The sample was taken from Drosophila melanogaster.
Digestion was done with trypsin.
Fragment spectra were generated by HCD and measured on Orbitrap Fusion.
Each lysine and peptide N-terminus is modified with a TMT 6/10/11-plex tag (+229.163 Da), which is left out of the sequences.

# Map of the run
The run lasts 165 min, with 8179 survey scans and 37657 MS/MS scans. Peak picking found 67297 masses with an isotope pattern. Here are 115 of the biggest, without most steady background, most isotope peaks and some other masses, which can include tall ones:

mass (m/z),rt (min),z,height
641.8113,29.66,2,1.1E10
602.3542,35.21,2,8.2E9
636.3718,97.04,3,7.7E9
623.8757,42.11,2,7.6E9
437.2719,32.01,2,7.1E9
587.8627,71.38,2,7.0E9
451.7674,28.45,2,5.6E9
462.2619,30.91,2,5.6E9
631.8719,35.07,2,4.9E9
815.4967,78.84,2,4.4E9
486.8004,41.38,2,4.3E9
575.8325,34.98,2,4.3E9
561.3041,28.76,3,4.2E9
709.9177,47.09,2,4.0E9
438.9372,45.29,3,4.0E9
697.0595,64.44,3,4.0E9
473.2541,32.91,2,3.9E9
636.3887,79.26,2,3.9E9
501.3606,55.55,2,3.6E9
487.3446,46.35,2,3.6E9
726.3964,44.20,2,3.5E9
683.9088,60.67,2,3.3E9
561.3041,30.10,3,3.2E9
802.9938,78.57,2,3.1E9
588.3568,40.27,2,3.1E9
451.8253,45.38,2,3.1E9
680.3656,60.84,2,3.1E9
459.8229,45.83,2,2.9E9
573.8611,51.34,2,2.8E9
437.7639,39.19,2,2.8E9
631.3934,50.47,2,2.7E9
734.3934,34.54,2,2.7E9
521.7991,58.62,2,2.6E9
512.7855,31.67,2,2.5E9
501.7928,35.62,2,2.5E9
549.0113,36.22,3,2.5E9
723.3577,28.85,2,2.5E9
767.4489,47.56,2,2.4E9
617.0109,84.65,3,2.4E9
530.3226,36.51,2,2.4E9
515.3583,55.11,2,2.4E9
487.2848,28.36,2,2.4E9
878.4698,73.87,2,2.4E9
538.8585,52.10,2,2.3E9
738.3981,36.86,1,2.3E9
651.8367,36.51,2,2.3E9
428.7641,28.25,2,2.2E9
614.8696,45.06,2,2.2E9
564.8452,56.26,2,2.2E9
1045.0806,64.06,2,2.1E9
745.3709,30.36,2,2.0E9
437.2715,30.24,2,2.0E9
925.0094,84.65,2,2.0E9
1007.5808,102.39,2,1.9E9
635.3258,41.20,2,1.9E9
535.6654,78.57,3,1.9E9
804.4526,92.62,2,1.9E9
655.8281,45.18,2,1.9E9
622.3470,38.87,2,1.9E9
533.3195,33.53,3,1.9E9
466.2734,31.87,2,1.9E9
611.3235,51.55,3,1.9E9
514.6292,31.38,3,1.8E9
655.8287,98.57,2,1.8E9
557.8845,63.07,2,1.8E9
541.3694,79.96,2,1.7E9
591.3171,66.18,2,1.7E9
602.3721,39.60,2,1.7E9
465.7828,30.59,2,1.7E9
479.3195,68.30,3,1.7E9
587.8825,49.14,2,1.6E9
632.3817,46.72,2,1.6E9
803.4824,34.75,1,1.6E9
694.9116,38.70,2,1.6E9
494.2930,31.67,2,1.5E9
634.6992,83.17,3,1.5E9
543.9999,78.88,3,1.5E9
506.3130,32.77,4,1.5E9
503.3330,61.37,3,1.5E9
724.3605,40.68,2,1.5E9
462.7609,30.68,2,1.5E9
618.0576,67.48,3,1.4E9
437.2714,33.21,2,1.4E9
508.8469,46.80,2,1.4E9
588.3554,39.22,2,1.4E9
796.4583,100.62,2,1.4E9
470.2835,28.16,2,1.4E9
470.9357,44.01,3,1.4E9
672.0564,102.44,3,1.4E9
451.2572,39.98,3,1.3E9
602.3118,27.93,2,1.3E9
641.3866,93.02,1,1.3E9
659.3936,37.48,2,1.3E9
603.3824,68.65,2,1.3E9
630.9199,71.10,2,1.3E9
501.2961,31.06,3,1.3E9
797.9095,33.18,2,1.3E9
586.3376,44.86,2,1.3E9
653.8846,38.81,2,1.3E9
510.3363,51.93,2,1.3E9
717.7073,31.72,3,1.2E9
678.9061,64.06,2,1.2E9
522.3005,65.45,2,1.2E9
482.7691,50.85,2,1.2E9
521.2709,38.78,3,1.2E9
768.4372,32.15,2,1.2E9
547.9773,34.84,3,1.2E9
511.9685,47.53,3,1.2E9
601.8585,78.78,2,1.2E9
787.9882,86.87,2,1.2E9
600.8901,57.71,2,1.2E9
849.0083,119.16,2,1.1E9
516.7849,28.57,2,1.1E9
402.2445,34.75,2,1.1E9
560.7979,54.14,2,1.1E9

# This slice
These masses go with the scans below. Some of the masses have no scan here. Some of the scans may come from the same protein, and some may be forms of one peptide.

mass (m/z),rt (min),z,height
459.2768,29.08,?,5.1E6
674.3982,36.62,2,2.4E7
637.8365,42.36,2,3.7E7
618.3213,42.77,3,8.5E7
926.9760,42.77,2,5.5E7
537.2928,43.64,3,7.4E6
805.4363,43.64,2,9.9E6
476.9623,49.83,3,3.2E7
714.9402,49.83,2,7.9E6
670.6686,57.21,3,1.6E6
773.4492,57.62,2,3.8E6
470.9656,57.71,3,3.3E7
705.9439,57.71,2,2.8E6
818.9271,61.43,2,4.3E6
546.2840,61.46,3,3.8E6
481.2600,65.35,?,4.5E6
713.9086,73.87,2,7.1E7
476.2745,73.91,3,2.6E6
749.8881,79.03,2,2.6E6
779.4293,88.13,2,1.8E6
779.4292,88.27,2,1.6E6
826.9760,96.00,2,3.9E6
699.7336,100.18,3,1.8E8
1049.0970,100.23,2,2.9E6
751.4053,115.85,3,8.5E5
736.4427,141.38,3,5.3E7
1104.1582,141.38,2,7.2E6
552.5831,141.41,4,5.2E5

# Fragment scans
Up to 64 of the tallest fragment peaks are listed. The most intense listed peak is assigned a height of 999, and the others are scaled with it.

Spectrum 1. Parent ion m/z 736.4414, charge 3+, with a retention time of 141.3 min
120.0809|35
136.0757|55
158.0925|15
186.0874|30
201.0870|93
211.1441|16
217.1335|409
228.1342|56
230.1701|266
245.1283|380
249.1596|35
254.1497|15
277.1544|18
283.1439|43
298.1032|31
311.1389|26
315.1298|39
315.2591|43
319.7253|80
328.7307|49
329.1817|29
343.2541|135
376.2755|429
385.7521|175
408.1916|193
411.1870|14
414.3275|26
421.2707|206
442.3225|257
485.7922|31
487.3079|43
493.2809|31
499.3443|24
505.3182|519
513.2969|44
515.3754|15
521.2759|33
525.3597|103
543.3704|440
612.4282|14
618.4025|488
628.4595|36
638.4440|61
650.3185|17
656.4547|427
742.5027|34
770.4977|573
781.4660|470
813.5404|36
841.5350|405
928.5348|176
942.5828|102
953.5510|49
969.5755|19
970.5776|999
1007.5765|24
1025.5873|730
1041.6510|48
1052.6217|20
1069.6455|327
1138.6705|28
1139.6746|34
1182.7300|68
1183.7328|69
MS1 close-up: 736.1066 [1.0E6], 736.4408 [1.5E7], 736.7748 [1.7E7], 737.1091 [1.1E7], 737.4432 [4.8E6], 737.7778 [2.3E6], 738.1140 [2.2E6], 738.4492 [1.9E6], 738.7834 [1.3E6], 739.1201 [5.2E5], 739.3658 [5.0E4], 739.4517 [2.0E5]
Assignments: {"y1": 376.2755, "y2": 505.3182, "y3": 618.4025, "y4": 781.4660, "y5": 928.5348, "y6": 1025.5873, "y6++": 513.2969, "y7": 1138.6705, "b1": 343.2541, "b2": 442.3225, "b3": 543.3704, "b4": 656.4547, "b5": 770.4977, "b6": 841.5350, "b7": 970.5776, "b8": 1069.6455, "b9": 1182.7300, "y2-H2O": 487.3079, "y6-H2O": 1007.5765, "b3-H2O": 525.3597, "b4-H2O": 638.4440, "b7-NH3": 953.5510, "b8-NH3": 1052.6217, "a1": 315.2591, "a2": 414.3275, "a3": 515.3754, "a4": 628.4595, "a5": 742.5027, "a6": 813.5404, "a7": 942.5828, "a8": 1041.6510, "internal NA-CO": 158.0925, "internal NA": 186.0874, "internal AE": 201.0870, "internal IP": 211.1441, "internal PF-CO": 217.1335, "internal LN": 228.1342, "internal PF": 245.1283, "internal YL-CO": 249.1596, "internal YL": 277.1544, "internal FY-CO": 283.1439, "internal FY": 311.1389, "internal NAE": 315.1298, "internal TLN": 329.1817, "internal PFY": 408.1916, "internal IPFY": 521.2759, "internal PFYLE": 650.3185, "imm F": 120.0809, "imm Y": 136.0757, "intact tag": 230.1701, "y7 13C": 1139.6746, "b9 13C": 1183.7328}
Candidates, best first:
  LVTLNAEVIPFYLEK (99%)
Source protein: Glutathione S-transferase S1 (GstS1, P41043)

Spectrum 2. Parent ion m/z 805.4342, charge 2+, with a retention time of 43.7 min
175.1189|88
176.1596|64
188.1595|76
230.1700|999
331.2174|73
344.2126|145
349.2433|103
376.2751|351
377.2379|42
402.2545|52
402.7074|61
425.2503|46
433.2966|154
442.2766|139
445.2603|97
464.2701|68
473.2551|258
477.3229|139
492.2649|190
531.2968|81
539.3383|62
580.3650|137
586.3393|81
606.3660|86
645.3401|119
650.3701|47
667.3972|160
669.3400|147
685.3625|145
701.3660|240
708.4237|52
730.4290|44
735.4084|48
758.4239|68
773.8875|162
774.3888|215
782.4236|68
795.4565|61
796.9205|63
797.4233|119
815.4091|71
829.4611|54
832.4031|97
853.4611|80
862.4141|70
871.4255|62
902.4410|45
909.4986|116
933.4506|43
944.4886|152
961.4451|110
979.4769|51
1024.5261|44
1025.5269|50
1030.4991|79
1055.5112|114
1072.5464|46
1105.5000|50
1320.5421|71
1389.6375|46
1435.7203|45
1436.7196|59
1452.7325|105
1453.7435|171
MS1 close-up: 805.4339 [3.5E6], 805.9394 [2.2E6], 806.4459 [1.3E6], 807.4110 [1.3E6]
Assignments: {"y1": 376.2751, "y2": 433.2966, "y3": 580.3650, "y4": 708.4237, "y5": 795.4565, "y6": 909.4986, "y7": 1024.5261, "b1": 344.2126, "b2": 473.2551, "b3": 586.3393, "b4": 701.3660, "b5": 815.4091, "b6": 902.4410, "b7": 1030.4991, "a2": 445.2603, "precursor-NH3++": 796.9205, "intact tag": 230.1700, "precursor-NH3++ 13C": 797.4233, "y7 13C": 1025.5269}
Candidates, best first:
  NELDNSQFGK (99%)
Source protein: Carnitine O-Acetyl-Transferase, isoform A (CRAT, Q9VI16)

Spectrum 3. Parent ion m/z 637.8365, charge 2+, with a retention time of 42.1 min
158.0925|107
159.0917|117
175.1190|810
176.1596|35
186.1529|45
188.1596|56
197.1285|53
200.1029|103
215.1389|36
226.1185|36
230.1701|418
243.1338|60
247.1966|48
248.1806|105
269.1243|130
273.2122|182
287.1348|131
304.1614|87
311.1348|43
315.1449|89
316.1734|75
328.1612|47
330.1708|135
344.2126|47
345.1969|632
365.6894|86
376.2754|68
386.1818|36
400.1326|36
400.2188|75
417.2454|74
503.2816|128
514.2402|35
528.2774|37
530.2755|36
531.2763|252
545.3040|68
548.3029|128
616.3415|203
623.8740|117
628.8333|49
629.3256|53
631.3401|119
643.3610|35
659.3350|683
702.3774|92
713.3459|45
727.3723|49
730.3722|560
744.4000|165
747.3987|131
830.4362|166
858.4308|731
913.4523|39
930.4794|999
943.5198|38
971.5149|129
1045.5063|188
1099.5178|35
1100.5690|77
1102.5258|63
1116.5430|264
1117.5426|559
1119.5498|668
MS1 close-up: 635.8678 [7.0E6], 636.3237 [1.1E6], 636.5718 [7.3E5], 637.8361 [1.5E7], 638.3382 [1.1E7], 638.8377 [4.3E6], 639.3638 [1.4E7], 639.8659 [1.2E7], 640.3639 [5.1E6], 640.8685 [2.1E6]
Assignments: {"y1": 175.1190, "y2": 304.1614, "y3": 417.2454, "y4": 545.3040, "y5": 616.3415, "y6": 744.4000, "y7": 930.4794, "b1": 345.1969, "b2": 531.2763, "b3": 659.3350, "b4": 730.3722, "b5": 858.4308, "b6": 971.5149, "y1-NH3": 158.0925, "y2-NH3": 287.1348, "y3-NH3": 400.2188, "y4-NH3": 528.2774, "y6-NH3": 727.3723, "y7-NH3": 913.4523, "b4-NH3": 713.3459, "a2": 503.2816, "a3": 631.3401, "a4": 702.3774, "a5": 830.4362, "a6": 943.5198, "precursor-H2O++": 628.8333, "precursor-NH3++": 629.3256, "internal QA": 200.1029, "internal IE-CO": 215.1389, "internal IE": 243.1338, "internal WQ": 315.1449, "internal QAQ": 328.1612, "internal WQA": 386.1818, "internal WQAQ": 514.2402, "imm W": 159.0917, "intact tag": 230.1701}
Candidates, best first:
  DWQAQIER (99%)
Source protein: GTP-binding nuclear protein Ran (Ran, Q9VZ23)

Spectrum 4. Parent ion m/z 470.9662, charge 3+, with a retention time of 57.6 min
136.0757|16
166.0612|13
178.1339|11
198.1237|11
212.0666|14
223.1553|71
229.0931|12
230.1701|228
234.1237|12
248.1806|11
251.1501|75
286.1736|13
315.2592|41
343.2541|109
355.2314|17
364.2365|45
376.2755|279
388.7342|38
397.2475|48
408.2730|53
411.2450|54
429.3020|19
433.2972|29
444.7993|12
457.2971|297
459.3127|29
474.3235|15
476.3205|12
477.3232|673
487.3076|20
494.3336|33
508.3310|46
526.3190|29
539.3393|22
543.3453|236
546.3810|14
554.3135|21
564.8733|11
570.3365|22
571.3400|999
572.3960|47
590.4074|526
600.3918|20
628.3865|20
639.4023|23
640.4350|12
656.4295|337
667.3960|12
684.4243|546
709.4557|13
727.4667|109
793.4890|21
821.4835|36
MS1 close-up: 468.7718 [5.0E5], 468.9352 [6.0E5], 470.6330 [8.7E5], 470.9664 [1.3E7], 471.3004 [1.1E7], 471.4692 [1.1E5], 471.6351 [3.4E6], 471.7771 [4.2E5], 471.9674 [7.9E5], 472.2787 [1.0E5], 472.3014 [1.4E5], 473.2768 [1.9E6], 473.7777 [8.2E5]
Assignments: {"y1": 376.2755, "y2": 477.3232, "y3": 590.4074, "y4": 727.4667, "y4++": 364.2365, "b1": 343.2541, "b2": 457.2971, "b3": 571.3400, "b4": 684.4243, "b5": 821.4835, "b5++": 411.2450, "y2-H2O": 459.3127, "y3-H2O": 572.3960, "y4-H2O": 709.4557, "y4-H2O++": 355.2314, "b3-NH3": 554.3135, "b4-NH3": 667.3960, "a1": 315.2592, "a2": 429.3020, "a3": 543.3453, "a4": 656.4295, "a5": 793.4890, "internal LH-CO": 223.1553, "internal NN": 229.0931, "internal LH": 251.1501, "intact tag": 230.1701}
Candidates, best first:
  LNNLHLTK (99%)
Source protein: Large ribosomal subunit protein eL14 (RpL14, P55841)

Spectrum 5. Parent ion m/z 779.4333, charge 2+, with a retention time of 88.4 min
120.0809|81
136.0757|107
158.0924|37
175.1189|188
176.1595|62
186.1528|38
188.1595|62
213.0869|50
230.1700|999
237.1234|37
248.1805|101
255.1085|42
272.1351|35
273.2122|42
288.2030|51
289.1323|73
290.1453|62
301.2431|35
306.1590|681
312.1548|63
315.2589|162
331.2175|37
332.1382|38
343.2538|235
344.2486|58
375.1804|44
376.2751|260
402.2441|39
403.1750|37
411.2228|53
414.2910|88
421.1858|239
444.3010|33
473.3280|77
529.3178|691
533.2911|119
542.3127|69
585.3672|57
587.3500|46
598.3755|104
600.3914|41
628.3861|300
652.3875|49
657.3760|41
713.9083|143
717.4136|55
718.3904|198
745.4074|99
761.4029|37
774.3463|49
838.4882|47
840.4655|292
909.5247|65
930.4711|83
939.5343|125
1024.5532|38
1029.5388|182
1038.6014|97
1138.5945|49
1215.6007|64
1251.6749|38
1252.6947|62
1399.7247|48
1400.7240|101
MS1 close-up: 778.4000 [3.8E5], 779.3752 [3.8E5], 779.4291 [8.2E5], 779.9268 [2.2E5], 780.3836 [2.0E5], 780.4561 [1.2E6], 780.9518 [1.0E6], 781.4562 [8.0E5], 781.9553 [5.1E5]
Assignments: {"y2": 306.1590, "y3": 421.1858, "y6": 718.3904, "y8": 930.4711, "y9": 1029.5388, "y11": 1215.6007, "b1": 343.2538, "b2": 414.2910, "b3": 529.3178, "b4": 628.3861, "b6": 840.4655, "b7": 939.5343, "b8": 1038.6014, "b10": 1252.6947, "y2-NH3": 289.1323, "y3-H2O": 403.1750, "a1": 315.2589, "a4": 600.3914, "internal PD": 213.0869, "internal DR": 272.1351, "internal DVP": 312.1548, "internal VPDV": 411.2228, "intact tag": 230.1700}
Candidates, best first:
  IADVPDVVVDRM (90%)
Source protein: Isoform A of Calcium-transporting ATPase sarcoplasmic/endoplasmic reticulum type (SERCA, P22700-2)

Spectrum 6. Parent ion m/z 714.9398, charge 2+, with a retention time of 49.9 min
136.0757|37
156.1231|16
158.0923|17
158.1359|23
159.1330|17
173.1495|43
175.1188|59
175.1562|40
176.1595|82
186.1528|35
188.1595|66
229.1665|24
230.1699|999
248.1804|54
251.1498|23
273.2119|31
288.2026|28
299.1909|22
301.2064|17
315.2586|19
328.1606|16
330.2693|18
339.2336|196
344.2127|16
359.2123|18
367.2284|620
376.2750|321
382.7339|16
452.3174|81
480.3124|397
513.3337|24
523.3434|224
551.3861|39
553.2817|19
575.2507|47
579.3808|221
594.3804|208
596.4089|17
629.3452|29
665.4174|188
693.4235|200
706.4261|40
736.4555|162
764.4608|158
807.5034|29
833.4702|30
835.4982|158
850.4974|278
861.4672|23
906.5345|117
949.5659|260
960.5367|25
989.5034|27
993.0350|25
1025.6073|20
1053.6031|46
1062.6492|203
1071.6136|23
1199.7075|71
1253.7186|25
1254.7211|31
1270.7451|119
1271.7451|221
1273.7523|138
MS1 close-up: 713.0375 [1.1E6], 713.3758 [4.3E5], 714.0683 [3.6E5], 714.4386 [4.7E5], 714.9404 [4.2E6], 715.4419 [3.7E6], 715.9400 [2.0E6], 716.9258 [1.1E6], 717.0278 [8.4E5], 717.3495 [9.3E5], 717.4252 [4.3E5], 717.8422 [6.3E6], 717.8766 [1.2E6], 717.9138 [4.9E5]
Assignments: {"y1": 376.2750, "y2": 523.3434, "y3": 594.3804, "y4": 665.4174, "y5": 736.4555, "y6": 850.4974, "y7": 949.5659, "y8": 1062.6492, "b1": 367.2284, "b2": 480.3124, "b3": 579.3808, "b4": 693.4235, "b5": 764.4608, "b5++": 382.7339, "b6": 835.4982, "b7": 906.5345, "b8": 1053.6031, "y6-NH3": 833.4702, "a1": 339.2336, "a2": 452.3174, "a3": 551.3861, "a6": 807.5034, "a8": 1025.6073, "precursor-NH3++": 706.4261, "internal NAAA": 328.1606, "intact tag": 230.1699}
Candidates, best first:
  HLVNAAAFK (99%)
Source protein: Interferon-related developmental regulator 1 (Ifrd1, Q9VQI5)

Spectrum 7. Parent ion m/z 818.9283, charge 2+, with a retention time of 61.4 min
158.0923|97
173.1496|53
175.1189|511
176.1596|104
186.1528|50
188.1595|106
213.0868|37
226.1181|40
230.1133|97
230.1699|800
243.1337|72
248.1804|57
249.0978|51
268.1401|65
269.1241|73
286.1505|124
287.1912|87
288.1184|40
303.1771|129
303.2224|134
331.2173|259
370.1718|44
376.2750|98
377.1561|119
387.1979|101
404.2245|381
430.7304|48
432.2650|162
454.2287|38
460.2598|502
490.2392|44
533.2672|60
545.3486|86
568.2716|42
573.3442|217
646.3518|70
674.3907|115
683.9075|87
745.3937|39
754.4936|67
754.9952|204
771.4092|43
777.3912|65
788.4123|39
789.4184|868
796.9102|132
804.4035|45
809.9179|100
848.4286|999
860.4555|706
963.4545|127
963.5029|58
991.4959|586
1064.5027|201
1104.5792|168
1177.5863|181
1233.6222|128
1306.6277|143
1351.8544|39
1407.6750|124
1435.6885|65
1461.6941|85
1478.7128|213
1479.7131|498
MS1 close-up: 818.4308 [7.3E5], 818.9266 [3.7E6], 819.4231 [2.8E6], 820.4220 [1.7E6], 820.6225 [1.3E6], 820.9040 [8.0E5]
Assignments: {"y1": 175.1189, "y2": 303.1771, "y3": 404.2245, "y4": 533.2672, "y5": 646.3518, "y6": 777.3912, "y7": 848.4286, "y8": 963.4545, "y9": 1064.5027, "y10": 1177.5863, "y11": 1306.6277, "b1": 331.2173, "b2": 460.2598, "b3": 573.3442, "b4": 674.3907, "b5": 789.4184, "b6": 860.4555, "b7": 991.4959, "b8": 1104.5792, "b9": 1233.6222, "y1-NH3": 158.0923, "y2-NH3": 286.1505, "y3-NH3": 387.1979, "b5-H2O": 771.4092, "a1": 303.2224, "a2": 432.2650, "a3": 545.3486, "a7": 963.5029, "precursor-H2O++": 809.9179, "internal TQ": 230.1133, "internal EL": 243.1337, "internal TDA": 288.1184, "intact tag": 230.1699}
Candidates, best first:
  TELTDAMLETQR (99%)
Source protein: Enhancer of mRNA-decapping protein 4 homolog (Ge-1, Q9VKK1)

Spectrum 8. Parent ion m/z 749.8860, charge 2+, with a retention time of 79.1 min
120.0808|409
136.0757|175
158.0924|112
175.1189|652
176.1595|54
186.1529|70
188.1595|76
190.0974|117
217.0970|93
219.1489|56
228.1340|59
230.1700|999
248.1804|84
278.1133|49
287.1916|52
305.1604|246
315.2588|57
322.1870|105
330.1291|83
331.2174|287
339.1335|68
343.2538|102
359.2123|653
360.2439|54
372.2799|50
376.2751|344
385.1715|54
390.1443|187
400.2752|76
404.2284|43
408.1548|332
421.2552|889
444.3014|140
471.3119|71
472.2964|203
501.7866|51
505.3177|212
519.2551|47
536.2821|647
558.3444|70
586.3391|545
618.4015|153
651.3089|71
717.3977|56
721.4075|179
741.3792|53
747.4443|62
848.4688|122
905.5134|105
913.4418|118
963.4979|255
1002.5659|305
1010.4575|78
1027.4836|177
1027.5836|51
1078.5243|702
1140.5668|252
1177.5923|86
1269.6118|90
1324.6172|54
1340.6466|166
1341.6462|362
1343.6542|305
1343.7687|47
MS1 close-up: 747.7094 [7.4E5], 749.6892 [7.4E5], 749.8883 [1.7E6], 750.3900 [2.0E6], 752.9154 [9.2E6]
Assignments: {"y1": 175.1189, "y2": 322.1870, "y3": 421.2552, "y4": 536.2821, "y5": 651.3089, "y7": 913.4418, "y8": 1027.4836, "y9": 1140.5668, "b1": 359.2123, "b2": 472.2964, "b3": 586.3391, "b5": 848.4688, "b6": 963.4979, "b7": 1078.5243, "b8": 1177.5923, "y1-NH3": 158.0924, "y2-NH3": 305.1604, "y3-NH3": 404.2284, "y4-NH3": 519.2551, "y8-NH3": 1010.4575, "a1": 331.2174, "a2": 444.3014, "a3": 558.3444, "precursor-NH3++": 741.3792, "internal IN": 228.1340, "internal NY": 278.1133, "internal VDD": 330.1291, "imm F": 120.0808, "imm Y": 136.0757, "intact tag": 230.1700}
Candidates, best first:
  EINYVDDVFR (90%)
Source protein: GM01209p (CG6479, Q95SF0)

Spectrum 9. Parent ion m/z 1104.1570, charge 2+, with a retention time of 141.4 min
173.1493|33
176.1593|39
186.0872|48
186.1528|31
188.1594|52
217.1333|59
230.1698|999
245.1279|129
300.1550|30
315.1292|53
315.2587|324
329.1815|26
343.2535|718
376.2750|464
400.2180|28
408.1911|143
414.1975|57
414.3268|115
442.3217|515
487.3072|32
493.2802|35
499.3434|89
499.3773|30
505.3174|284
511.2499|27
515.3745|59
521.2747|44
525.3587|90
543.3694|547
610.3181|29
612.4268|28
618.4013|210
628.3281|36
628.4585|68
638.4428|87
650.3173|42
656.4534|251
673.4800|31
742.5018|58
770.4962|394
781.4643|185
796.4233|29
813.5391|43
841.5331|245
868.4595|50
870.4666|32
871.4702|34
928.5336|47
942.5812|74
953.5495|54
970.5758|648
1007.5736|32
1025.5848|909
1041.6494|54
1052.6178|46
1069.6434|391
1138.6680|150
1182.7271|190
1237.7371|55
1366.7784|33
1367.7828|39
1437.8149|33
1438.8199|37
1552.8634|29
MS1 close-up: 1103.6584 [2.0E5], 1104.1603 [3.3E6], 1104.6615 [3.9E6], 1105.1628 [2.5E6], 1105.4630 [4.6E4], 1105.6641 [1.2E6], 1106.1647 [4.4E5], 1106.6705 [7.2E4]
The same neutral mass as scan 1, in a different charge state and at about the same time. Shared peaks include that scan's b9, y1, y2, y3, y4, y5, y6 and y7.
Assignments: {"y1": 376.2750, "y2": 505.3174, "y3": 618.4013, "y4": 781.4643, "y5": 928.5336, "y6": 1025.5848, "y7": 1138.6680, "y8": 1237.7371, "y9": 1366.7784, "y10": 1437.8149, "b1": 343.2535, "b2": 442.3217, "b3": 543.3694, "b4": 656.4534, "b5": 770.4962, "b6": 841.5331, "b7": 970.5758, "b8": 1069.6434, "b9": 1182.7271, "y2-H2O": 487.3072, "y6-H2O": 1007.5736, "b3-H2O": 525.3587, "b4-H2O": 638.4428, "b7-NH3": 953.5495, "b8-NH3": 1052.6178, "a1": 315.2587, "a2": 414.3268, "a3": 515.3745, "a4": 628.4585, "a5": 742.5018, "a6": 813.5391, "a7": 942.5812, "a8": 1041.6494, "internal NA": 186.0872, "internal PF-CO": 217.1333, "internal PF": 245.1279, "internal AEV": 300.1550, "internal NAE": 315.1292, "internal TLN": 329.1815, "internal TLNA": 400.2180, "internal PFY": 408.1911, "internal NAEV": 414.1975, "internal IPFY": 521.2747, "internal PFYLE": 650.3173, "intact tag": 230.1698, "y9 13C": 1367.7828, "y10 13C": 1438.8199}
Candidates, best first:
  LVTLNAEVIPFYLEK (99%)
Source protein: Glutathione S-transferase S1 (GstS1, P41043)

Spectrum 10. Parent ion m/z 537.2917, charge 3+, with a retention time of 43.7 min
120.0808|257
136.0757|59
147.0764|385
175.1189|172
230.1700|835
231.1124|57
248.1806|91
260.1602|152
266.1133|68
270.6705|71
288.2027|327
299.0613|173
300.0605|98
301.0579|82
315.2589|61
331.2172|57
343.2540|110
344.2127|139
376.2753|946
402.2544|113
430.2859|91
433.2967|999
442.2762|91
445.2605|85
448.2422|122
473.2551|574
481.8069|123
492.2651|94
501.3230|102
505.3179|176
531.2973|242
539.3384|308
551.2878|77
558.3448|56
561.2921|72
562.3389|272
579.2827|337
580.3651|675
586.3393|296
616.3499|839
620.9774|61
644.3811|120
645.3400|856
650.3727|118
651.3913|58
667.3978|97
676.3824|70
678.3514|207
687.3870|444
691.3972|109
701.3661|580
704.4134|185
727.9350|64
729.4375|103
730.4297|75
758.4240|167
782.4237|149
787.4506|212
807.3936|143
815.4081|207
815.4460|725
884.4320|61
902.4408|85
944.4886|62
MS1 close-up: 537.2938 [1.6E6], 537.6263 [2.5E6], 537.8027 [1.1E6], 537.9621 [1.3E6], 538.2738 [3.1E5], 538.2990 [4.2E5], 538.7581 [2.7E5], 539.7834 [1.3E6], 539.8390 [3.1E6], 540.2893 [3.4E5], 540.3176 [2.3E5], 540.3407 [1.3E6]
Same neutral mass as scan 2, in a different charge state and at about the same time. Recurring here: that scan's b2, b3, b4, b5, b6, y1, y2 and y3.
Assignments: {"y1": 376.2753, "y2": 433.2967, "y3": 580.3651, "b1": 344.2127, "b2": 473.2551, "b3": 586.3393, "b4": 701.3661, "b5": 815.4081, "b6": 902.4408, "y4-NH3": 691.3972, "b6-H2O": 884.4320, "a2": 445.2605, "a3": 558.3448, "imm F": 120.0808, "intact tag": 230.1700}
Candidates, best first:
  NELDNSQFGK (99%)
Source protein: Carnitine O-Acetyl-Transferase, isoform A (CRAT, Q9VI16)

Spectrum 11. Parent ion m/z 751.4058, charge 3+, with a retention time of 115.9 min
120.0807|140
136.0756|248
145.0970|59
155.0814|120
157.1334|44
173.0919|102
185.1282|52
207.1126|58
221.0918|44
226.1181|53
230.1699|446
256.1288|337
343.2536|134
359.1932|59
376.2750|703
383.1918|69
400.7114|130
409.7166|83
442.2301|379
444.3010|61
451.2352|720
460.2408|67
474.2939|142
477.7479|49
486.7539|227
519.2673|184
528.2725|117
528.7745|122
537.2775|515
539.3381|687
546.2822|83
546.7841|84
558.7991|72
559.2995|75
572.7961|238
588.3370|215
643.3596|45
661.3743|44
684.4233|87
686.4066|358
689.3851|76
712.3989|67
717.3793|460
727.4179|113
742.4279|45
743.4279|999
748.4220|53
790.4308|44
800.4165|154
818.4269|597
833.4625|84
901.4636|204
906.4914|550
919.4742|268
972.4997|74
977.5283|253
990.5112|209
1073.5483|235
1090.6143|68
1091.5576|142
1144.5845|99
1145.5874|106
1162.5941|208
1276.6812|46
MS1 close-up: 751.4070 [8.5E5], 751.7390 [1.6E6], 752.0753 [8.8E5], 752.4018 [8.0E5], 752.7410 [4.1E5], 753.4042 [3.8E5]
Assignments: {"y1": 376.2750, "y2": 539.3381, "y3": 686.4066, "y4": 743.4279, "y5": 906.4914, "y6": 977.5283, "y7": 1090.6143, "b1": 343.2536, "b2": 474.2939, "b3": 588.3370, "b4": 717.3793, "b5": 818.4269, "b6": 919.4742, "b7": 990.5112, "b8": 1091.5576, "b9": 1162.5941, "b5-H2O": 800.4165, "b6-H2O": 901.4636, "b7-H2O": 972.4997, "b8-H2O": 1073.5483, "b9-H2O": 1144.5845, "a4": 689.3851, "a5": 790.4308, "internal TA-CO": 145.0970, "internal TA-H2O": 155.0814, "internal AL-CO": 157.1334, "internal TA": 173.0919, "internal AL": 185.1282, "internal YG": 221.0918, "imm F": 120.0807, "imm Y": 136.0756, "intact tag": 230.1699, "b9-H2O 13C": 1145.5874}
Candidates, best first:
  LMNETTATALAYGFYK (99%)
Source protein: Hsc70Cb, isoform G (Hsp110, M9MSL3)

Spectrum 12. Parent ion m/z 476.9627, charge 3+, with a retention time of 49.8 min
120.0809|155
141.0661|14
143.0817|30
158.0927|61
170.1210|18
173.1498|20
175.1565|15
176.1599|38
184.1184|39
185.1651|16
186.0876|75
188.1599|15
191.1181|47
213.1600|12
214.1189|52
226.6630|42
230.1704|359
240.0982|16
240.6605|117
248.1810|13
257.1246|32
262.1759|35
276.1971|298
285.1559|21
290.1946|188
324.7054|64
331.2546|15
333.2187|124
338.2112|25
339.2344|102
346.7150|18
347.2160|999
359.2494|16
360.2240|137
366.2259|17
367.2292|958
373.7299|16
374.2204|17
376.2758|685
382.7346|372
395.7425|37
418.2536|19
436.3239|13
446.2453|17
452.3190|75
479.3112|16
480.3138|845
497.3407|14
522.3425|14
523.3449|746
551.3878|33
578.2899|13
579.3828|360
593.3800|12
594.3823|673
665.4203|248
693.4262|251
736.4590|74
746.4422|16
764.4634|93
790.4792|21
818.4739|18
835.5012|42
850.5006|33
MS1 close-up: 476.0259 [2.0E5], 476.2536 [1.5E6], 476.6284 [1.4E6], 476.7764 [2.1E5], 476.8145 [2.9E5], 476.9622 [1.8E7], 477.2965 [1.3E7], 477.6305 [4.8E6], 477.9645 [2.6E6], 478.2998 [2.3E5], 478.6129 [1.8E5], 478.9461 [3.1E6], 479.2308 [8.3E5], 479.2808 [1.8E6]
Same neutral mass as scan 6, at another charge and at about the same time. Recurring here: that scan's b5++, b6, y1, y2, y3, y4, y5 and y6.
Assignments: {"y1": 376.2758, "y2": 523.3449, "y2++": 262.1759, "y3": 594.3823, "y4": 665.4203, "y5": 736.4590, "y6": 850.5006, "b1": 367.2292, "b1++": 184.1184, "b2": 480.3138, "b2++": 240.6605, "b3": 579.3828, "b3++": 290.1946, "b4": 693.4262, "b4++": 347.2160, "b5": 764.4634, "b5++": 382.7346, "b6": 835.5012, "b6++": 418.2536, "y1-NH3": 359.2494, "b4-H2O++": 338.2112, "b5-H2O++": 373.7299, "b5-NH3++": 374.2204, "b6-NH3": 818.4739, "a1": 339.2344, "a2": 452.3190, "a3": 551.3878, "internal AA": 143.0817, "internal NA-CO": 158.0927, "internal LV-CO": 185.1651, "internal NA": 186.0876, "internal LV": 213.1600, "internal VN": 214.1189, "internal NAA": 257.1246, "internal VNA": 285.1559, "imm F": 120.0809, "intact tag": 230.1704}
Candidates, best first:
  HLVNAAAFK (99%)
Source protein: Interferon-related developmental regulator 1 (Ifrd1, Q9VQI5)

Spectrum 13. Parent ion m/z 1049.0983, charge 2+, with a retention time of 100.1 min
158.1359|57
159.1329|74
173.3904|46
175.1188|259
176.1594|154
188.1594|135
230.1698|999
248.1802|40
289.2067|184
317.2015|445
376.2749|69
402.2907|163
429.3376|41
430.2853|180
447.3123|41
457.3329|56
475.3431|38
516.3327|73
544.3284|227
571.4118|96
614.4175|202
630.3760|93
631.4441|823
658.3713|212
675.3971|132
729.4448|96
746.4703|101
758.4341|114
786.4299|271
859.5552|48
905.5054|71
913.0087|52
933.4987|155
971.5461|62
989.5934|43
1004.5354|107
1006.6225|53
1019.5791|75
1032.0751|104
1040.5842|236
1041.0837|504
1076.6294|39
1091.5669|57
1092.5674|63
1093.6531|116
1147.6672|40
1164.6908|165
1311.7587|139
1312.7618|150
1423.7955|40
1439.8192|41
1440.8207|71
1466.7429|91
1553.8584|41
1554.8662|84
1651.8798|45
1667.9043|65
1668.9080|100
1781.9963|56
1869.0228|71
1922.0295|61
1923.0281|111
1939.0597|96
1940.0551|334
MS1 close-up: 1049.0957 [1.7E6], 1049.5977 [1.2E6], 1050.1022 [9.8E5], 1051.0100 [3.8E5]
Assignments: {"y1": 175.1188, "y3": 631.4441, "y4": 746.4703, "y5": 859.5552, "y6": 1006.6225, "y7": 1093.6531, "y8": 1164.6908, "y9": 1311.7587, "y10": 1439.8192, "y11": 1553.8584, "y12": 1667.9043, "b1": 317.2015, "b2": 430.2853, "b3": 544.3284, "b4": 658.3713, "b5": 786.4299, "b6": 933.4987, "b7": 1004.5354, "b8": 1091.5669, "b11": 1466.7429, "y3-NH3": 614.4175, "y4-NH3": 729.4448, "y6-NH3": 989.5934, "y7-NH3": 1076.6294, "y8-NH3": 1147.6672, "a1": 289.2067, "a2": 402.2907, "a3": 516.3327, "a4": 630.3760, "a5": 758.4341, "a6": 905.5054, "precursor-NH3++": 1040.5842, "internal KV-CO": 429.3376, "internal KV": 457.3329, "intact tag": 230.1698, "precursor-NH3++ 13C": 1041.0837, "b8 13C": 1092.5674, "y9 13C": 1312.7618, "y12 13C": 1668.9080}
Candidates, best first:
  SLNNQFASFIDKVR (99%)
Source protein: Keratin, type II cytoskeletal 1 (KRT1, P04264, Homo sapiens) (or a close relative), a common contaminant

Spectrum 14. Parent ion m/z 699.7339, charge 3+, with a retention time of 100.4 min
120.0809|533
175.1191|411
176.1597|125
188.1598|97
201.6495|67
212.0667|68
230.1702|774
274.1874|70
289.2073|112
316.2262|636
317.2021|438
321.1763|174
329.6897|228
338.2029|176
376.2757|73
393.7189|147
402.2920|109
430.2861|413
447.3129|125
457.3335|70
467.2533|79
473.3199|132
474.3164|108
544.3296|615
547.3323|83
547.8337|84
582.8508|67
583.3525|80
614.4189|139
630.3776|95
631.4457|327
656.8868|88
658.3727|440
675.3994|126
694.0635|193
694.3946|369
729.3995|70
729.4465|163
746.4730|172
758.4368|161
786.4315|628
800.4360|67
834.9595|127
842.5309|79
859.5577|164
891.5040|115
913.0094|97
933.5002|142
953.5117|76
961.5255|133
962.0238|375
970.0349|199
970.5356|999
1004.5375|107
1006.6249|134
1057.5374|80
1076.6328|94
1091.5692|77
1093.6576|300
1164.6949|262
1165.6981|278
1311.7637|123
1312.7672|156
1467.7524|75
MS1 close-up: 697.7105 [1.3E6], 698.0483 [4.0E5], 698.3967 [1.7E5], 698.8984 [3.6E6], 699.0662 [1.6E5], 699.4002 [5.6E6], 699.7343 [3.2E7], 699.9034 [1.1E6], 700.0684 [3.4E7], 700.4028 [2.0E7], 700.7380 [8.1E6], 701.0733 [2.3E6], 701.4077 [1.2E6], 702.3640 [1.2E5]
Same neutral mass as scan 13, at another charge and at about the same time. Recurring here: that scan's y1, y3, y4, y5, y6, y7, y8 and y9.
Assignments: {"y1": 175.1191, "y2": 274.1874, "y3": 631.4457, "y3++": 316.2262, "y4": 746.4730, "y5": 859.5577, "y6": 1006.6249, "y7": 1093.6576, "y7++": 547.3323, "y8": 1164.6949, "y8++": 582.8508, "y9": 1311.7637, "b1": 317.2021, "b2": 430.2861, "b3": 544.3296, "b4": 658.3727, "b5": 786.4315, "b6": 933.5002, "b7": 1004.5375, "b8": 1091.5692, "y3-NH3": 614.4189, "y4-NH3": 729.4465, "y5-NH3": 842.5309, "y7-NH3": 1076.6328, "a1": 289.2073, "a2": 402.2920, "a4": 630.3776, "a5": 758.4368, "precursor-NH3+++": 694.0635, "internal KV": 457.3335, "imm F": 120.0809, "intact tag": 230.1702, "y7++ 13C": 547.8337, "y8++ 13C": 583.3525, "precursor-NH3+++ 13C": 694.3946, "y8 13C": 1165.6981, "y9 13C": 1312.7672}
Candidates, best first:
  SLNNQFASFIDKVR (99%)
Source protein: Keratin, type II cytoskeletal 1 (KRT1, P04264, Homo sapiens) (or a close relative), a common contaminant

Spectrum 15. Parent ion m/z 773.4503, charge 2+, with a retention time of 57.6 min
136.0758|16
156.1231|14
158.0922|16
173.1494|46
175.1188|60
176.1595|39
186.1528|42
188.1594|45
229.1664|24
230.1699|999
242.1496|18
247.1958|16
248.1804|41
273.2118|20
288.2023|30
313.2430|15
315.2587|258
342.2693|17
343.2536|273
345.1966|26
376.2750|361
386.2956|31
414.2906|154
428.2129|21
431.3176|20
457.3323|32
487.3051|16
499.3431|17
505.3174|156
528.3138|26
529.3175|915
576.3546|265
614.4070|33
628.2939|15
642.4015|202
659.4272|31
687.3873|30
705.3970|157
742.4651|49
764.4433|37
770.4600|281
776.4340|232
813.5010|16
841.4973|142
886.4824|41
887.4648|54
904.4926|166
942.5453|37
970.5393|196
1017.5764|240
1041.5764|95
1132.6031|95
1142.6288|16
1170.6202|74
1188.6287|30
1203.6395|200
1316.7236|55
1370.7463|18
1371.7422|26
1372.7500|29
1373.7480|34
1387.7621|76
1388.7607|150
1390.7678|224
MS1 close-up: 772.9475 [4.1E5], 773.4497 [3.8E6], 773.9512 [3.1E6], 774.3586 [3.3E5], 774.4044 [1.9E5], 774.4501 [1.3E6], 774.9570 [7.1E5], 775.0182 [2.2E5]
Assignments: {"y1": 376.2750, "y2": 505.3174, "y3": 576.3546, "y4": 705.3970, "y5": 776.4340, "y6": 904.4926, "y7": 1017.5764, "y8": 1132.6031, "y9": 1203.6395, "b1": 343.2536, "b2": 414.2906, "b3": 529.3175, "b4": 642.4015, "b5": 770.4600, "b6": 841.4973, "b7": 970.5393, "b8": 1041.5764, "b9": 1170.6202, "y2-H2O": 487.3051, "y4-H2O": 687.3873, "y6-H2O": 886.4824, "y6-NH3": 887.4648, "a1": 315.2587, "a2": 386.2956, "a4": 614.4070, "a5": 742.4651, "a6": 813.5010, "a7": 942.5453, "a9": 1142.6288, "precursor-H2O++": 764.4433, "internal IQ": 242.1496, "internal ADIQ": 428.2129, "intact tag": 230.1699}
Candidates, best first:
  IADIQAEAEK (99%)
Source protein: RE54230p (Dmel\CG30339, Q8SXR4)

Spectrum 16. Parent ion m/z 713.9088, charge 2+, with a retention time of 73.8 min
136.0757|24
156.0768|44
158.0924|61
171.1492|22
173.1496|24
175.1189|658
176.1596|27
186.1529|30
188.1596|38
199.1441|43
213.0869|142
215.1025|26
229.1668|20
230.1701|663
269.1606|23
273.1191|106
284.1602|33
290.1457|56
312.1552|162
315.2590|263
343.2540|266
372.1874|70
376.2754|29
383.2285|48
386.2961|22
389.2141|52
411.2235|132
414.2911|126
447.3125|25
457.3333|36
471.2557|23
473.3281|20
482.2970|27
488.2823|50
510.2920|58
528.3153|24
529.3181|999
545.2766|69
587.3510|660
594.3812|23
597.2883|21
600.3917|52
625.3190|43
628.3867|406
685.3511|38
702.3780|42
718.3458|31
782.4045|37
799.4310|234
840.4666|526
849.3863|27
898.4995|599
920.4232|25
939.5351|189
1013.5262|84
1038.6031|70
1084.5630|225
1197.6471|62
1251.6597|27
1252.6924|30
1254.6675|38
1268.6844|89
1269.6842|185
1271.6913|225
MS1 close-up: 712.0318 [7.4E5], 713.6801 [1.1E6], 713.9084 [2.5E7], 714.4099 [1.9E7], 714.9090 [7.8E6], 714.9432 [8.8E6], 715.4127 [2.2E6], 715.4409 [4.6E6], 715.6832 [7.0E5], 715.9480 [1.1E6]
Relative to scan 5, this peptide measures about 131.05 Da lighter. The peaks in common include that scan's b1, b2, b3, b4, b6, b7, b8 and b10. Moved by the same mass: scan 5's y6 to 587.3510 (y5 here), y8 to 799.4310 (y7 here), y9 to 898.4995 (y8 here), y11 to 1084.5630 (y10 here).
Assignments: {"y1": 175.1189, "y2": 290.1457, "y3": 389.2141, "y4": 488.2823, "y5": 587.3510, "y6": 702.3780, "y7": 799.4310, "y8": 898.4995, "y9": 1013.5262, "y10": 1084.5630, "b1": 343.2540, "b2": 414.2911, "b3": 529.3181, "b4": 628.3867, "b6": 840.4666, "b7": 939.5351, "b8": 1038.6031, "b10": 1252.6924, "y1-NH3": 158.0924, "y2-NH3": 273.1191, "y3-NH3": 372.1874, "y4-NH3": 471.2557, "y6-NH3": 685.3511, "y7-NH3": 782.4045, "a1": 315.2590, "a2": 386.2961, "a4": 600.3917, "internal VV-CO": 171.1492, "internal VV": 199.1441, "internal PD": 213.0869, "internal DV": 215.1025, "internal DVP": 312.1552, "internal VPDV": 411.2235, "internal PDVVV": 510.2920, "internal PDVVVD": 625.3190, "intact tag": 230.1701}
Candidates, best first:
  IADVPDVVVDR (99%)
Source protein: Isoform A of Calcium-transporting ATPase sarcoplasmic/endoplasmic reticulum type (SERCA, P22700-2)

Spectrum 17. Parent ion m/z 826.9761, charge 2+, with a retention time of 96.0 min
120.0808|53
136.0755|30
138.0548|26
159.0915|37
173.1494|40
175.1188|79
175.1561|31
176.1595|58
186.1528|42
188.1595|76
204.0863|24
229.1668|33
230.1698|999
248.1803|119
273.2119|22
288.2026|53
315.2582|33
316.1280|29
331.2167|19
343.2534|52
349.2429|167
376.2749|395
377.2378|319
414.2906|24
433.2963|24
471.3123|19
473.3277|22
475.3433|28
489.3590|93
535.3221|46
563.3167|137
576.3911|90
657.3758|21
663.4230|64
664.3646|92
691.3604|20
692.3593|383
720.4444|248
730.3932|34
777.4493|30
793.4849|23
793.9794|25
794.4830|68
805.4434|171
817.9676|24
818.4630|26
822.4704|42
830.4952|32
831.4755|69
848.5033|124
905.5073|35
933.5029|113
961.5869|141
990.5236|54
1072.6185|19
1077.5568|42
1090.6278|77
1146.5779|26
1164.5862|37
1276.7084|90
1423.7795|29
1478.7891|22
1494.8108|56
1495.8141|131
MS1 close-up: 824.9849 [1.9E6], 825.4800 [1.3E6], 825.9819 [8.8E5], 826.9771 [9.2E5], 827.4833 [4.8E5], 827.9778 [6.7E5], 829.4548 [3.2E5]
Assignments: {"y1": 376.2749, "y2": 489.3590, "y3": 576.3911, "y4": 663.4230, "y5": 720.4444, "y6": 848.5033, "y7": 961.5869, "y8": 1090.6278, "y9": 1276.7084, "b1": 377.2378, "b2": 563.3167, "b3": 692.3593, "b4": 805.4434, "b5": 933.5029, "b6": 990.5236, "b7": 1077.5568, "b8": 1164.5862, "y6-H2O": 830.4952, "y6-NH3": 831.4755, "y8-H2O": 1072.6185, "b8-H2O": 1146.5779, "a1": 349.2429, "a2": 535.3221, "a3": 664.3646, "a4": 777.4493, "a5": 905.5073, "precursor-H2O++": 817.9676, "precursor-NH3++": 818.4630, "internal WE": 316.1280, "imm F": 120.0808, "imm W": 159.0915, "intact tag": 230.1698}
Candidates, best first:
  FWELQGSSLK (99%)
Source protein: Lysine-specific demethylase 5 (Kdm5, Q9VMJ7)

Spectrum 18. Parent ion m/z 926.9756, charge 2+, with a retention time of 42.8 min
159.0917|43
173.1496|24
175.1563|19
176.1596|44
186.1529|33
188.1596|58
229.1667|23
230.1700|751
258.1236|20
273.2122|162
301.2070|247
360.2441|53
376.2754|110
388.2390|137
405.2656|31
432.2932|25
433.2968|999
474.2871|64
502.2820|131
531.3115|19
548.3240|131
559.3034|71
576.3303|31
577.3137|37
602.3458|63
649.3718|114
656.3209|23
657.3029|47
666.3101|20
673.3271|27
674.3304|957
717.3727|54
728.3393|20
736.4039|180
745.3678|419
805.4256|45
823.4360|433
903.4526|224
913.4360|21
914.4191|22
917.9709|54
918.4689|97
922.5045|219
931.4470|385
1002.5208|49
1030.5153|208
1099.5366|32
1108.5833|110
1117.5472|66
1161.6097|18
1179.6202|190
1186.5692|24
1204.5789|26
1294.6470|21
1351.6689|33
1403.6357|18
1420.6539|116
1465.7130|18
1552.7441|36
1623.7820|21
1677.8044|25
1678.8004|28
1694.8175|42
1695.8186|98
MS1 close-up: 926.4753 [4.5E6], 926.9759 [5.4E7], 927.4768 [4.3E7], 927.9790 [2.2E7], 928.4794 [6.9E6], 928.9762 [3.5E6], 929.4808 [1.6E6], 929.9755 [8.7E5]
Assignments: {"y1": 376.2754, "y2": 433.2968, "y3": 548.3240, "y4": 649.3718, "y5": 736.4039, "y6": 823.4360, "y7": 922.5045, "y8": 1108.5833, "y9": 1179.6202, "y10": 1294.6470, "y11": 1351.6689, "y12": 1465.7130, "y13": 1552.7441, "b1": 301.2070, "b2": 388.2390, "b3": 502.2820, "b4": 559.3034, "b5": 674.3304, "b6": 745.3678, "b7": 931.4470, "b8": 1030.5153, "b9": 1117.5472, "b10": 1204.5789, "b12": 1420.6539, "y6-H2O": 805.4256, "y9-H2O": 1161.6097, "b5-H2O": 656.3209, "b5-NH3": 657.3029, "b6-NH3": 728.3393, "b7-H2O": 913.4360, "b7-NH3": 914.4191, "b9-H2O": 1099.5366, "b10-H2O": 1186.5692, "b12-NH3": 1403.6357, "a1": 273.2122, "a2": 360.2441, "a3": 474.2871, "a4": 531.3115, "a6": 717.3727, "a7": 903.4526, "a8": 1002.5208, "precursor-H2O++": 917.9709, "precursor-NH3++": 918.4689, "internal AW": 258.1236, "imm W": 159.0917, "intact tag": 230.1700}
Candidates, best first:
  ASNGDAWVSSTDGK (99%)
Source protein: Heat shock 70 kDa protein cognate 5 (Hsc70-5, P29845)

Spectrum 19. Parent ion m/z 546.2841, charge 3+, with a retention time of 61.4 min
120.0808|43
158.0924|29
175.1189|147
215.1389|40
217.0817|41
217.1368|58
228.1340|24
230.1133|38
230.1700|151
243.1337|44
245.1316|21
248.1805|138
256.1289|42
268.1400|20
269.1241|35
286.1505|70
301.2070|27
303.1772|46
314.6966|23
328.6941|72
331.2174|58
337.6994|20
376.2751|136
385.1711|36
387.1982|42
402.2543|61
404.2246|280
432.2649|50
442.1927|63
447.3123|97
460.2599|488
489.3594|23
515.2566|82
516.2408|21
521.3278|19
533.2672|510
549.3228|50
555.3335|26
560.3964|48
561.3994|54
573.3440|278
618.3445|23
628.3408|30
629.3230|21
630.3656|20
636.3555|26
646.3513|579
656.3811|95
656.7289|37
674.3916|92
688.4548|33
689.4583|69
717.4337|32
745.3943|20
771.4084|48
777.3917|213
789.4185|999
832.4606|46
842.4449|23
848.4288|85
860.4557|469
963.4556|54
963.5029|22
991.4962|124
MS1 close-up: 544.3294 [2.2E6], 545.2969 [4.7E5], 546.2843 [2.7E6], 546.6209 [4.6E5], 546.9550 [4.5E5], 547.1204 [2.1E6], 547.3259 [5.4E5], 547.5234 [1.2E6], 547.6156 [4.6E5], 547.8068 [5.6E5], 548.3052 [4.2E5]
Same neutral mass as scan 7, at another charge and at about the same time. Recurring here: that scan's y1, y2, y3, y4, y5, y6, y7 and y8.
Assignments: {"y1": 175.1189, "y2": 303.1772, "y3": 404.2246, "y4": 533.2672, "y5": 646.3513, "y6": 777.3917, "y7": 848.4288, "y8": 963.4556, "b1": 331.2174, "b2": 460.2599, "b3": 573.3440, "b4": 674.3916, "b5": 789.4185, "b6": 860.4557, "b7": 991.4962, "y1-NH3": 158.0924, "y2-NH3": 286.1505, "y3-NH3": 387.1982, "y4-H2O": 515.2566, "y4-NH3": 516.2408, "y5-H2O": 628.3408, "y5-NH3": 629.3230, "b3-H2O": 555.3335, "b4-H2O": 656.3811, "b5-H2O": 771.4084, "b6-H2O": 842.4449, "a2": 432.2649, "a6": 832.4606, "a7": 963.5029, "internal LT": 215.1389, "internal TD": 217.0817, "internal ML-CO": 217.1368, "internal TQ": 230.1133, "internal EL": 243.1337, "internal ML": 245.1316, "intact tag": 230.1700}
Candidates, best first:
  TELTDAMLETQR (99%)
Source protein: Enhancer of mRNA-decapping protein 4 homolog (Ge-1, Q9VKK1)

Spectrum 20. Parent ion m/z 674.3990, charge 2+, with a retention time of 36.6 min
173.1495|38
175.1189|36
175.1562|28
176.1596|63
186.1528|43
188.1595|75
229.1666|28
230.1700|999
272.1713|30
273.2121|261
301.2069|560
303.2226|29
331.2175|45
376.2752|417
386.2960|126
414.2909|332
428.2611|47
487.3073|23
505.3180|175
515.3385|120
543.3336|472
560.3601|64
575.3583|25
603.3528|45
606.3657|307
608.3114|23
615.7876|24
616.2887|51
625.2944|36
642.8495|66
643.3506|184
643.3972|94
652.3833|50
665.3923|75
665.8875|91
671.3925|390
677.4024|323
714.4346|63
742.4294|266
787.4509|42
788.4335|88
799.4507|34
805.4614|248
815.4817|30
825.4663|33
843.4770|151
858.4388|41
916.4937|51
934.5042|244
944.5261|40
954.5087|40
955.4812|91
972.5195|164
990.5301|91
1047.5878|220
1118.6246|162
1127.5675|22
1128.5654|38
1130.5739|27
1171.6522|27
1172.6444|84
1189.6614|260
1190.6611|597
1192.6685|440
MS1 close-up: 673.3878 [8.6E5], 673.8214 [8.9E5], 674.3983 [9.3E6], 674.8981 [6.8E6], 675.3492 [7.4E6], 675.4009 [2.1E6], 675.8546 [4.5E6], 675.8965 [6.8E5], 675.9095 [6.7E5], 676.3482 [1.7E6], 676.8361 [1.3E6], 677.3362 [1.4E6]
Assignments: {"y1": 376.2752, "y2": 505.3180, "y3": 606.3657, "y4": 677.4024, "y5": 805.4614, "y6": 934.5042, "y7": 1047.5878, "b1": 301.2069, "b2": 414.2909, "b3": 543.3336, "b4": 671.3925, "b5": 742.4294, "b6": 843.4770, "b7": 972.5195, "y2-H2O": 487.3073, "y5-H2O": 787.4509, "y5-NH3": 788.4335, "y6-H2O": 916.4937, "b6-H2O": 825.4663, "b7-H2O": 954.5087, "a1": 273.2121, "a2": 386.2960, "a3": 515.3385, "a4": 643.3972, "a5": 714.4346, "a6": 815.4817, "a7": 944.5261, "precursor-H2O++": 665.3923, "precursor-NH3++": 665.8875, "intact tag": 230.1700}
Candidates, best first:
  ALEQATEK (99%)
Source protein: Interferon-related developmental regulator 1 (Ifrd1, Q9VQI5)

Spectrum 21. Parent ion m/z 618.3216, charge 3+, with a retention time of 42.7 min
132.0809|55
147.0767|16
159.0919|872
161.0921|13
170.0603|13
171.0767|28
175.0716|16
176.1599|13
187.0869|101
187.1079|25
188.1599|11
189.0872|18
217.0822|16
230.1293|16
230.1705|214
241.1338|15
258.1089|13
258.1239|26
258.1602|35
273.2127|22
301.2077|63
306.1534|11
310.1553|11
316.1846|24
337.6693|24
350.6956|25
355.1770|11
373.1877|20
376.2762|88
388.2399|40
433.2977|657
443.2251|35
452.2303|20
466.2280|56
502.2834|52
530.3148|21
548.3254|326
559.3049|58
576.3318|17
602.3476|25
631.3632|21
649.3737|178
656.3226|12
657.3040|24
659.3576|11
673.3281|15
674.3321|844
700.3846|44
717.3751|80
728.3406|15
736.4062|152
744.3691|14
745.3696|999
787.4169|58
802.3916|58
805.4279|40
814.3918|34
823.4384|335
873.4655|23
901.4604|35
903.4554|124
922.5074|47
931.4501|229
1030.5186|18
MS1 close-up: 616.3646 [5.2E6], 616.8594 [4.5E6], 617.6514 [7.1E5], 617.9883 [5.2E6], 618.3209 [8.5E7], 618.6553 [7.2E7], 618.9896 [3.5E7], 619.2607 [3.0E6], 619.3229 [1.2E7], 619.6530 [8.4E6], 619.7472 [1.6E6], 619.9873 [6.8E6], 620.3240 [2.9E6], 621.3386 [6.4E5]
Same neutral mass as scan 18, at another charge and at about the same time. Recurring here: that scan's b8, y1, y2, y3, y4, y5, y6 and y7.
Assignments: {"y1": 376.2762, "y2": 433.2977, "y3": 548.3254, "y4": 649.3737, "y5": 736.4062, "y6": 823.4384, "y7": 922.5074, "b1": 301.2077, "b2": 388.2399, "b3": 502.2834, "b4": 559.3049, "b5": 674.3321, "b6": 745.3696, "b7": 931.4501, "b8": 1030.5186, "y3-H2O": 530.3148, "y4-H2O": 631.3632, "y4-H2O++": 316.1846, "y6-H2O": 805.4279, "b5-H2O": 656.3226, "b5-NH3": 657.3040, "b6-NH3": 728.3406, "a1": 273.2127, "a6": 717.3751, "a7": 903.4554, "internal SS-CO": 147.0767, "internal ST-CO": 161.0921, "internal ST-H2O": 171.0767, "internal SS": 175.0716, "internal VS": 187.1079, "internal ST": 189.0872, "internal TD": 217.0822, "internal AW-CO": 230.1293, "internal AW": 258.1239, "internal WVS-H2O": 355.1770, "internal WVS": 373.1877, "imm W": 159.0919, "intact tag": 230.1705}
Candidates, best first:
  ASNGDAWVSSTDGK (99%)
Source protein: Heat shock 70 kDa protein cognate 5 (Hsc70-5, P29845)

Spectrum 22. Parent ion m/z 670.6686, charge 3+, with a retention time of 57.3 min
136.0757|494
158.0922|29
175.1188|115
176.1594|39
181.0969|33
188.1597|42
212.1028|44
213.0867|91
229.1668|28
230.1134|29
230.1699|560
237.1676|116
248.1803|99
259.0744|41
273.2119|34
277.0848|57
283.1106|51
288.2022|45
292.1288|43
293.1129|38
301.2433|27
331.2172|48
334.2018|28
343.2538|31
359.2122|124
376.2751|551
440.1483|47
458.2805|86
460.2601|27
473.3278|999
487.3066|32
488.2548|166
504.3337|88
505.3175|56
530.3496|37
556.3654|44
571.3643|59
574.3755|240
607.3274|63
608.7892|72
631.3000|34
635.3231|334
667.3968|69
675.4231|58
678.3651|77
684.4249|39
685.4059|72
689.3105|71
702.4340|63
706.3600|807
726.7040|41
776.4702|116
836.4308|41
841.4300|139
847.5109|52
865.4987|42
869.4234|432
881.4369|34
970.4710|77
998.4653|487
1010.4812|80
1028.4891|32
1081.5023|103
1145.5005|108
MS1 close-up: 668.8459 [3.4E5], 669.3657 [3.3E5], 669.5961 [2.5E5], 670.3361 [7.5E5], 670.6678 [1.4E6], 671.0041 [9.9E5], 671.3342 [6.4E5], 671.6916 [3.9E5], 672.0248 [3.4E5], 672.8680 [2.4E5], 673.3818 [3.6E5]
Assignments: {"y1": 376.2751, "y2": 473.3278, "y2++": 237.1676, "y3": 574.3755, "y4": 702.4340, "y5": 865.4987, "b1": 359.2122, "b2": 488.2548, "b3": 635.3231, "b4": 706.3600, "b5": 869.4234, "b6": 998.4653, "b7": 1145.5005, "y3-H2O": 556.3654, "y4-H2O": 684.4249, "y4-NH3": 685.4059, "b7-CH4SO": 1081.5023, "a1": 331.2172, "a2": 460.2601, "a3": 607.3274, "a4": 678.3651, "a5": 841.4300, "a6": 970.4710, "internal QT-H2O": 212.1028, "internal QT": 230.1134, "internal EM[+15.9949]-H2O": 259.0744, "internal EM[+15.9949]": 277.0848, "internal YQ": 292.1288, "internal YE": 293.1129, "internal YEM[+15.9949]": 440.1483, "imm Y": 136.0757, "intact tag": 230.1699}
Candidates, best first:
  EEFAYEM[+15.9949]YQTPK (99%)
Source protein: Complex I intermediate-associated protein 30, mitochondrial (NdufAF1, Q9VAI1)

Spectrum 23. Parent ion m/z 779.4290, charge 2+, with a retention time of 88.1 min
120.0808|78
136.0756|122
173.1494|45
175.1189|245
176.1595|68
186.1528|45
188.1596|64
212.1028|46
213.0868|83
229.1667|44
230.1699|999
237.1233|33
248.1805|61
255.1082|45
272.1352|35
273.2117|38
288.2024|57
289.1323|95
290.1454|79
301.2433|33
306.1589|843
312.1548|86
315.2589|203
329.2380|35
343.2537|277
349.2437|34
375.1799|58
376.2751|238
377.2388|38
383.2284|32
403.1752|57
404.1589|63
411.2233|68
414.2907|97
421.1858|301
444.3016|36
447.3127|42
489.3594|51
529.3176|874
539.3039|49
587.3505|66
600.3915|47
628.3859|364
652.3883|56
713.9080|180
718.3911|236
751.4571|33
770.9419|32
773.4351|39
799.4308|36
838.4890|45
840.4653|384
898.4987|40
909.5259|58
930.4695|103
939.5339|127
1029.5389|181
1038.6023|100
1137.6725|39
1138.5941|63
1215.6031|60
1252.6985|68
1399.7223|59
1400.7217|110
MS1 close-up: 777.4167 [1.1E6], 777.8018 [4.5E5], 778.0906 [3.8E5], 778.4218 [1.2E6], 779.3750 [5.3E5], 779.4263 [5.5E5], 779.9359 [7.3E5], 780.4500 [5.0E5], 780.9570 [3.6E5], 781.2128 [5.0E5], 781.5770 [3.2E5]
The same precursor as scan 5 and at about the same time. The peaks in common include that scan's b8, b10, y2, y3, y6, y8, y9 and y11.
Assignments: {"y2": 306.1589, "y3": 421.1858, "y6": 718.3911, "y8": 930.4695, "y9": 1029.5389, "y11": 1215.6031, "b1": 343.2537, "b2": 414.2907, "b3": 529.3176, "b4": 628.3859, "b6": 840.4653, "b7": 939.5339, "b8": 1038.6023, "b9": 1137.6725, "b10": 1252.6985, "y2-NH3": 289.1323, "y3-H2O": 403.1752, "y3-NH3": 404.1589, "a1": 315.2589, "a4": 600.3915, "internal PD": 213.0868, "internal DR": 272.1352, "internal DVP": 312.1548, "internal VPDV": 411.2233, "intact tag": 230.1699}
Candidates, best first:
  IADVPDVVVDRM (99%)
Source protein: Isoform A of Calcium-transporting ATPase sarcoplasmic/endoplasmic reticulum type (SERCA, P22700-2)

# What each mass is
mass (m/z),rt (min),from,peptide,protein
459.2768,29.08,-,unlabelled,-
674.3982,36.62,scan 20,ALEQATEK,Ifrd1
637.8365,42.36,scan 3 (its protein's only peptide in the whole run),DWQAQIER,Ran (rests on one peptide)
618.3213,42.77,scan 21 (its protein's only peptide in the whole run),ASNGDAWVSSTDGK,Hsc70-5 (rests on one peptide)
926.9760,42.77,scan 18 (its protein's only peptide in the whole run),ASNGDAWVSSTDGK,Hsc70-5 (rests on one peptide)
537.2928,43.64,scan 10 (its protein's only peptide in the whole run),NELDNSQFGK,CRAT (rests on one peptide)
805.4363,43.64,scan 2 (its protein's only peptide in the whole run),NELDNSQFGK,CRAT (rests on one peptide)
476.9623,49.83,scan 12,HLVNAAAFK,Ifrd1
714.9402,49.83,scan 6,HLVNAAAFK,Ifrd1
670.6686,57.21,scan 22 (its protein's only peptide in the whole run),EEFAYEM[+15.9949]YQTPK,NdufAF1 (rests on one peptide)
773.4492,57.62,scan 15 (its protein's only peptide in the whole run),IADIQAEAEK,RE54230p (Q8SXR4) (rests on one peptide)
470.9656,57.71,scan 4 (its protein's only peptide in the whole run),LNNLHLTK,RpL14 (rests on one peptide)
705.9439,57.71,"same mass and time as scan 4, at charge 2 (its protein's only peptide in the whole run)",LNNLHLTK,RpL14 (rests on one peptide)
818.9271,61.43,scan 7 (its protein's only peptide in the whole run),TELTDAMLETQR,Ge-1 (rests on one peptide)
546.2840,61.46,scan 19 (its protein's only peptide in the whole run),TELTDAMLETQR,Ge-1 (rests on one peptide)
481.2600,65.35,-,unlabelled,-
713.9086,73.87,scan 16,IADVPDVVVDR,SERCA
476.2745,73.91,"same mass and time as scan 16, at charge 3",IADVPDVVVDR,SERCA
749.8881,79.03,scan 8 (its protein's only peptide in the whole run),EINYVDDVFR,GM01209p (Q95SF0) (rests on one peptide)
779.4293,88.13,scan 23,IADVPDVVVDRM,SERCA
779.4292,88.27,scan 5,IADVPDVVVDRM,SERCA
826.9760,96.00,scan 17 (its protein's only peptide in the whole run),FWELQGSSLK,Kdm5 (rests on one peptide)
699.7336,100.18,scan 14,SLNNQFASFIDKVR,"KRT1 of Homo sapiens (or a close relative), a contaminant"
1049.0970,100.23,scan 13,SLNNQFASFIDKVR,"KRT1 of Homo sapiens (or a close relative), a contaminant"
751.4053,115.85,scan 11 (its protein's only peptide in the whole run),LMNETTATALAYGFYK,Hsp110 (rests on one peptide)
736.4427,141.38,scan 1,LVTLNAEVIPFYLEK,GstS1
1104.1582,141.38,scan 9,LVTLNAEVIPFYLEK,GstS1
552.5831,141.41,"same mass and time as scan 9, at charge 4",LVTLNAEVIPFYLEK,GstS1

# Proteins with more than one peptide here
- Scans 5, 16 and 23: 2 peptides of Isoform A of Calcium-transporting ATPase sarcoplasmic/endoplasmic reticulum type (SERCA, P22700-2). These scans cover residues 991-1002 of its 1002 residues.
- Scans 6, 12 and 20: 2 peptides of Interferon-related developmental regulator 1 (Ifrd1, Q9VQI5). These scans cover residues 58-65 and 399-407 of its 425 residues.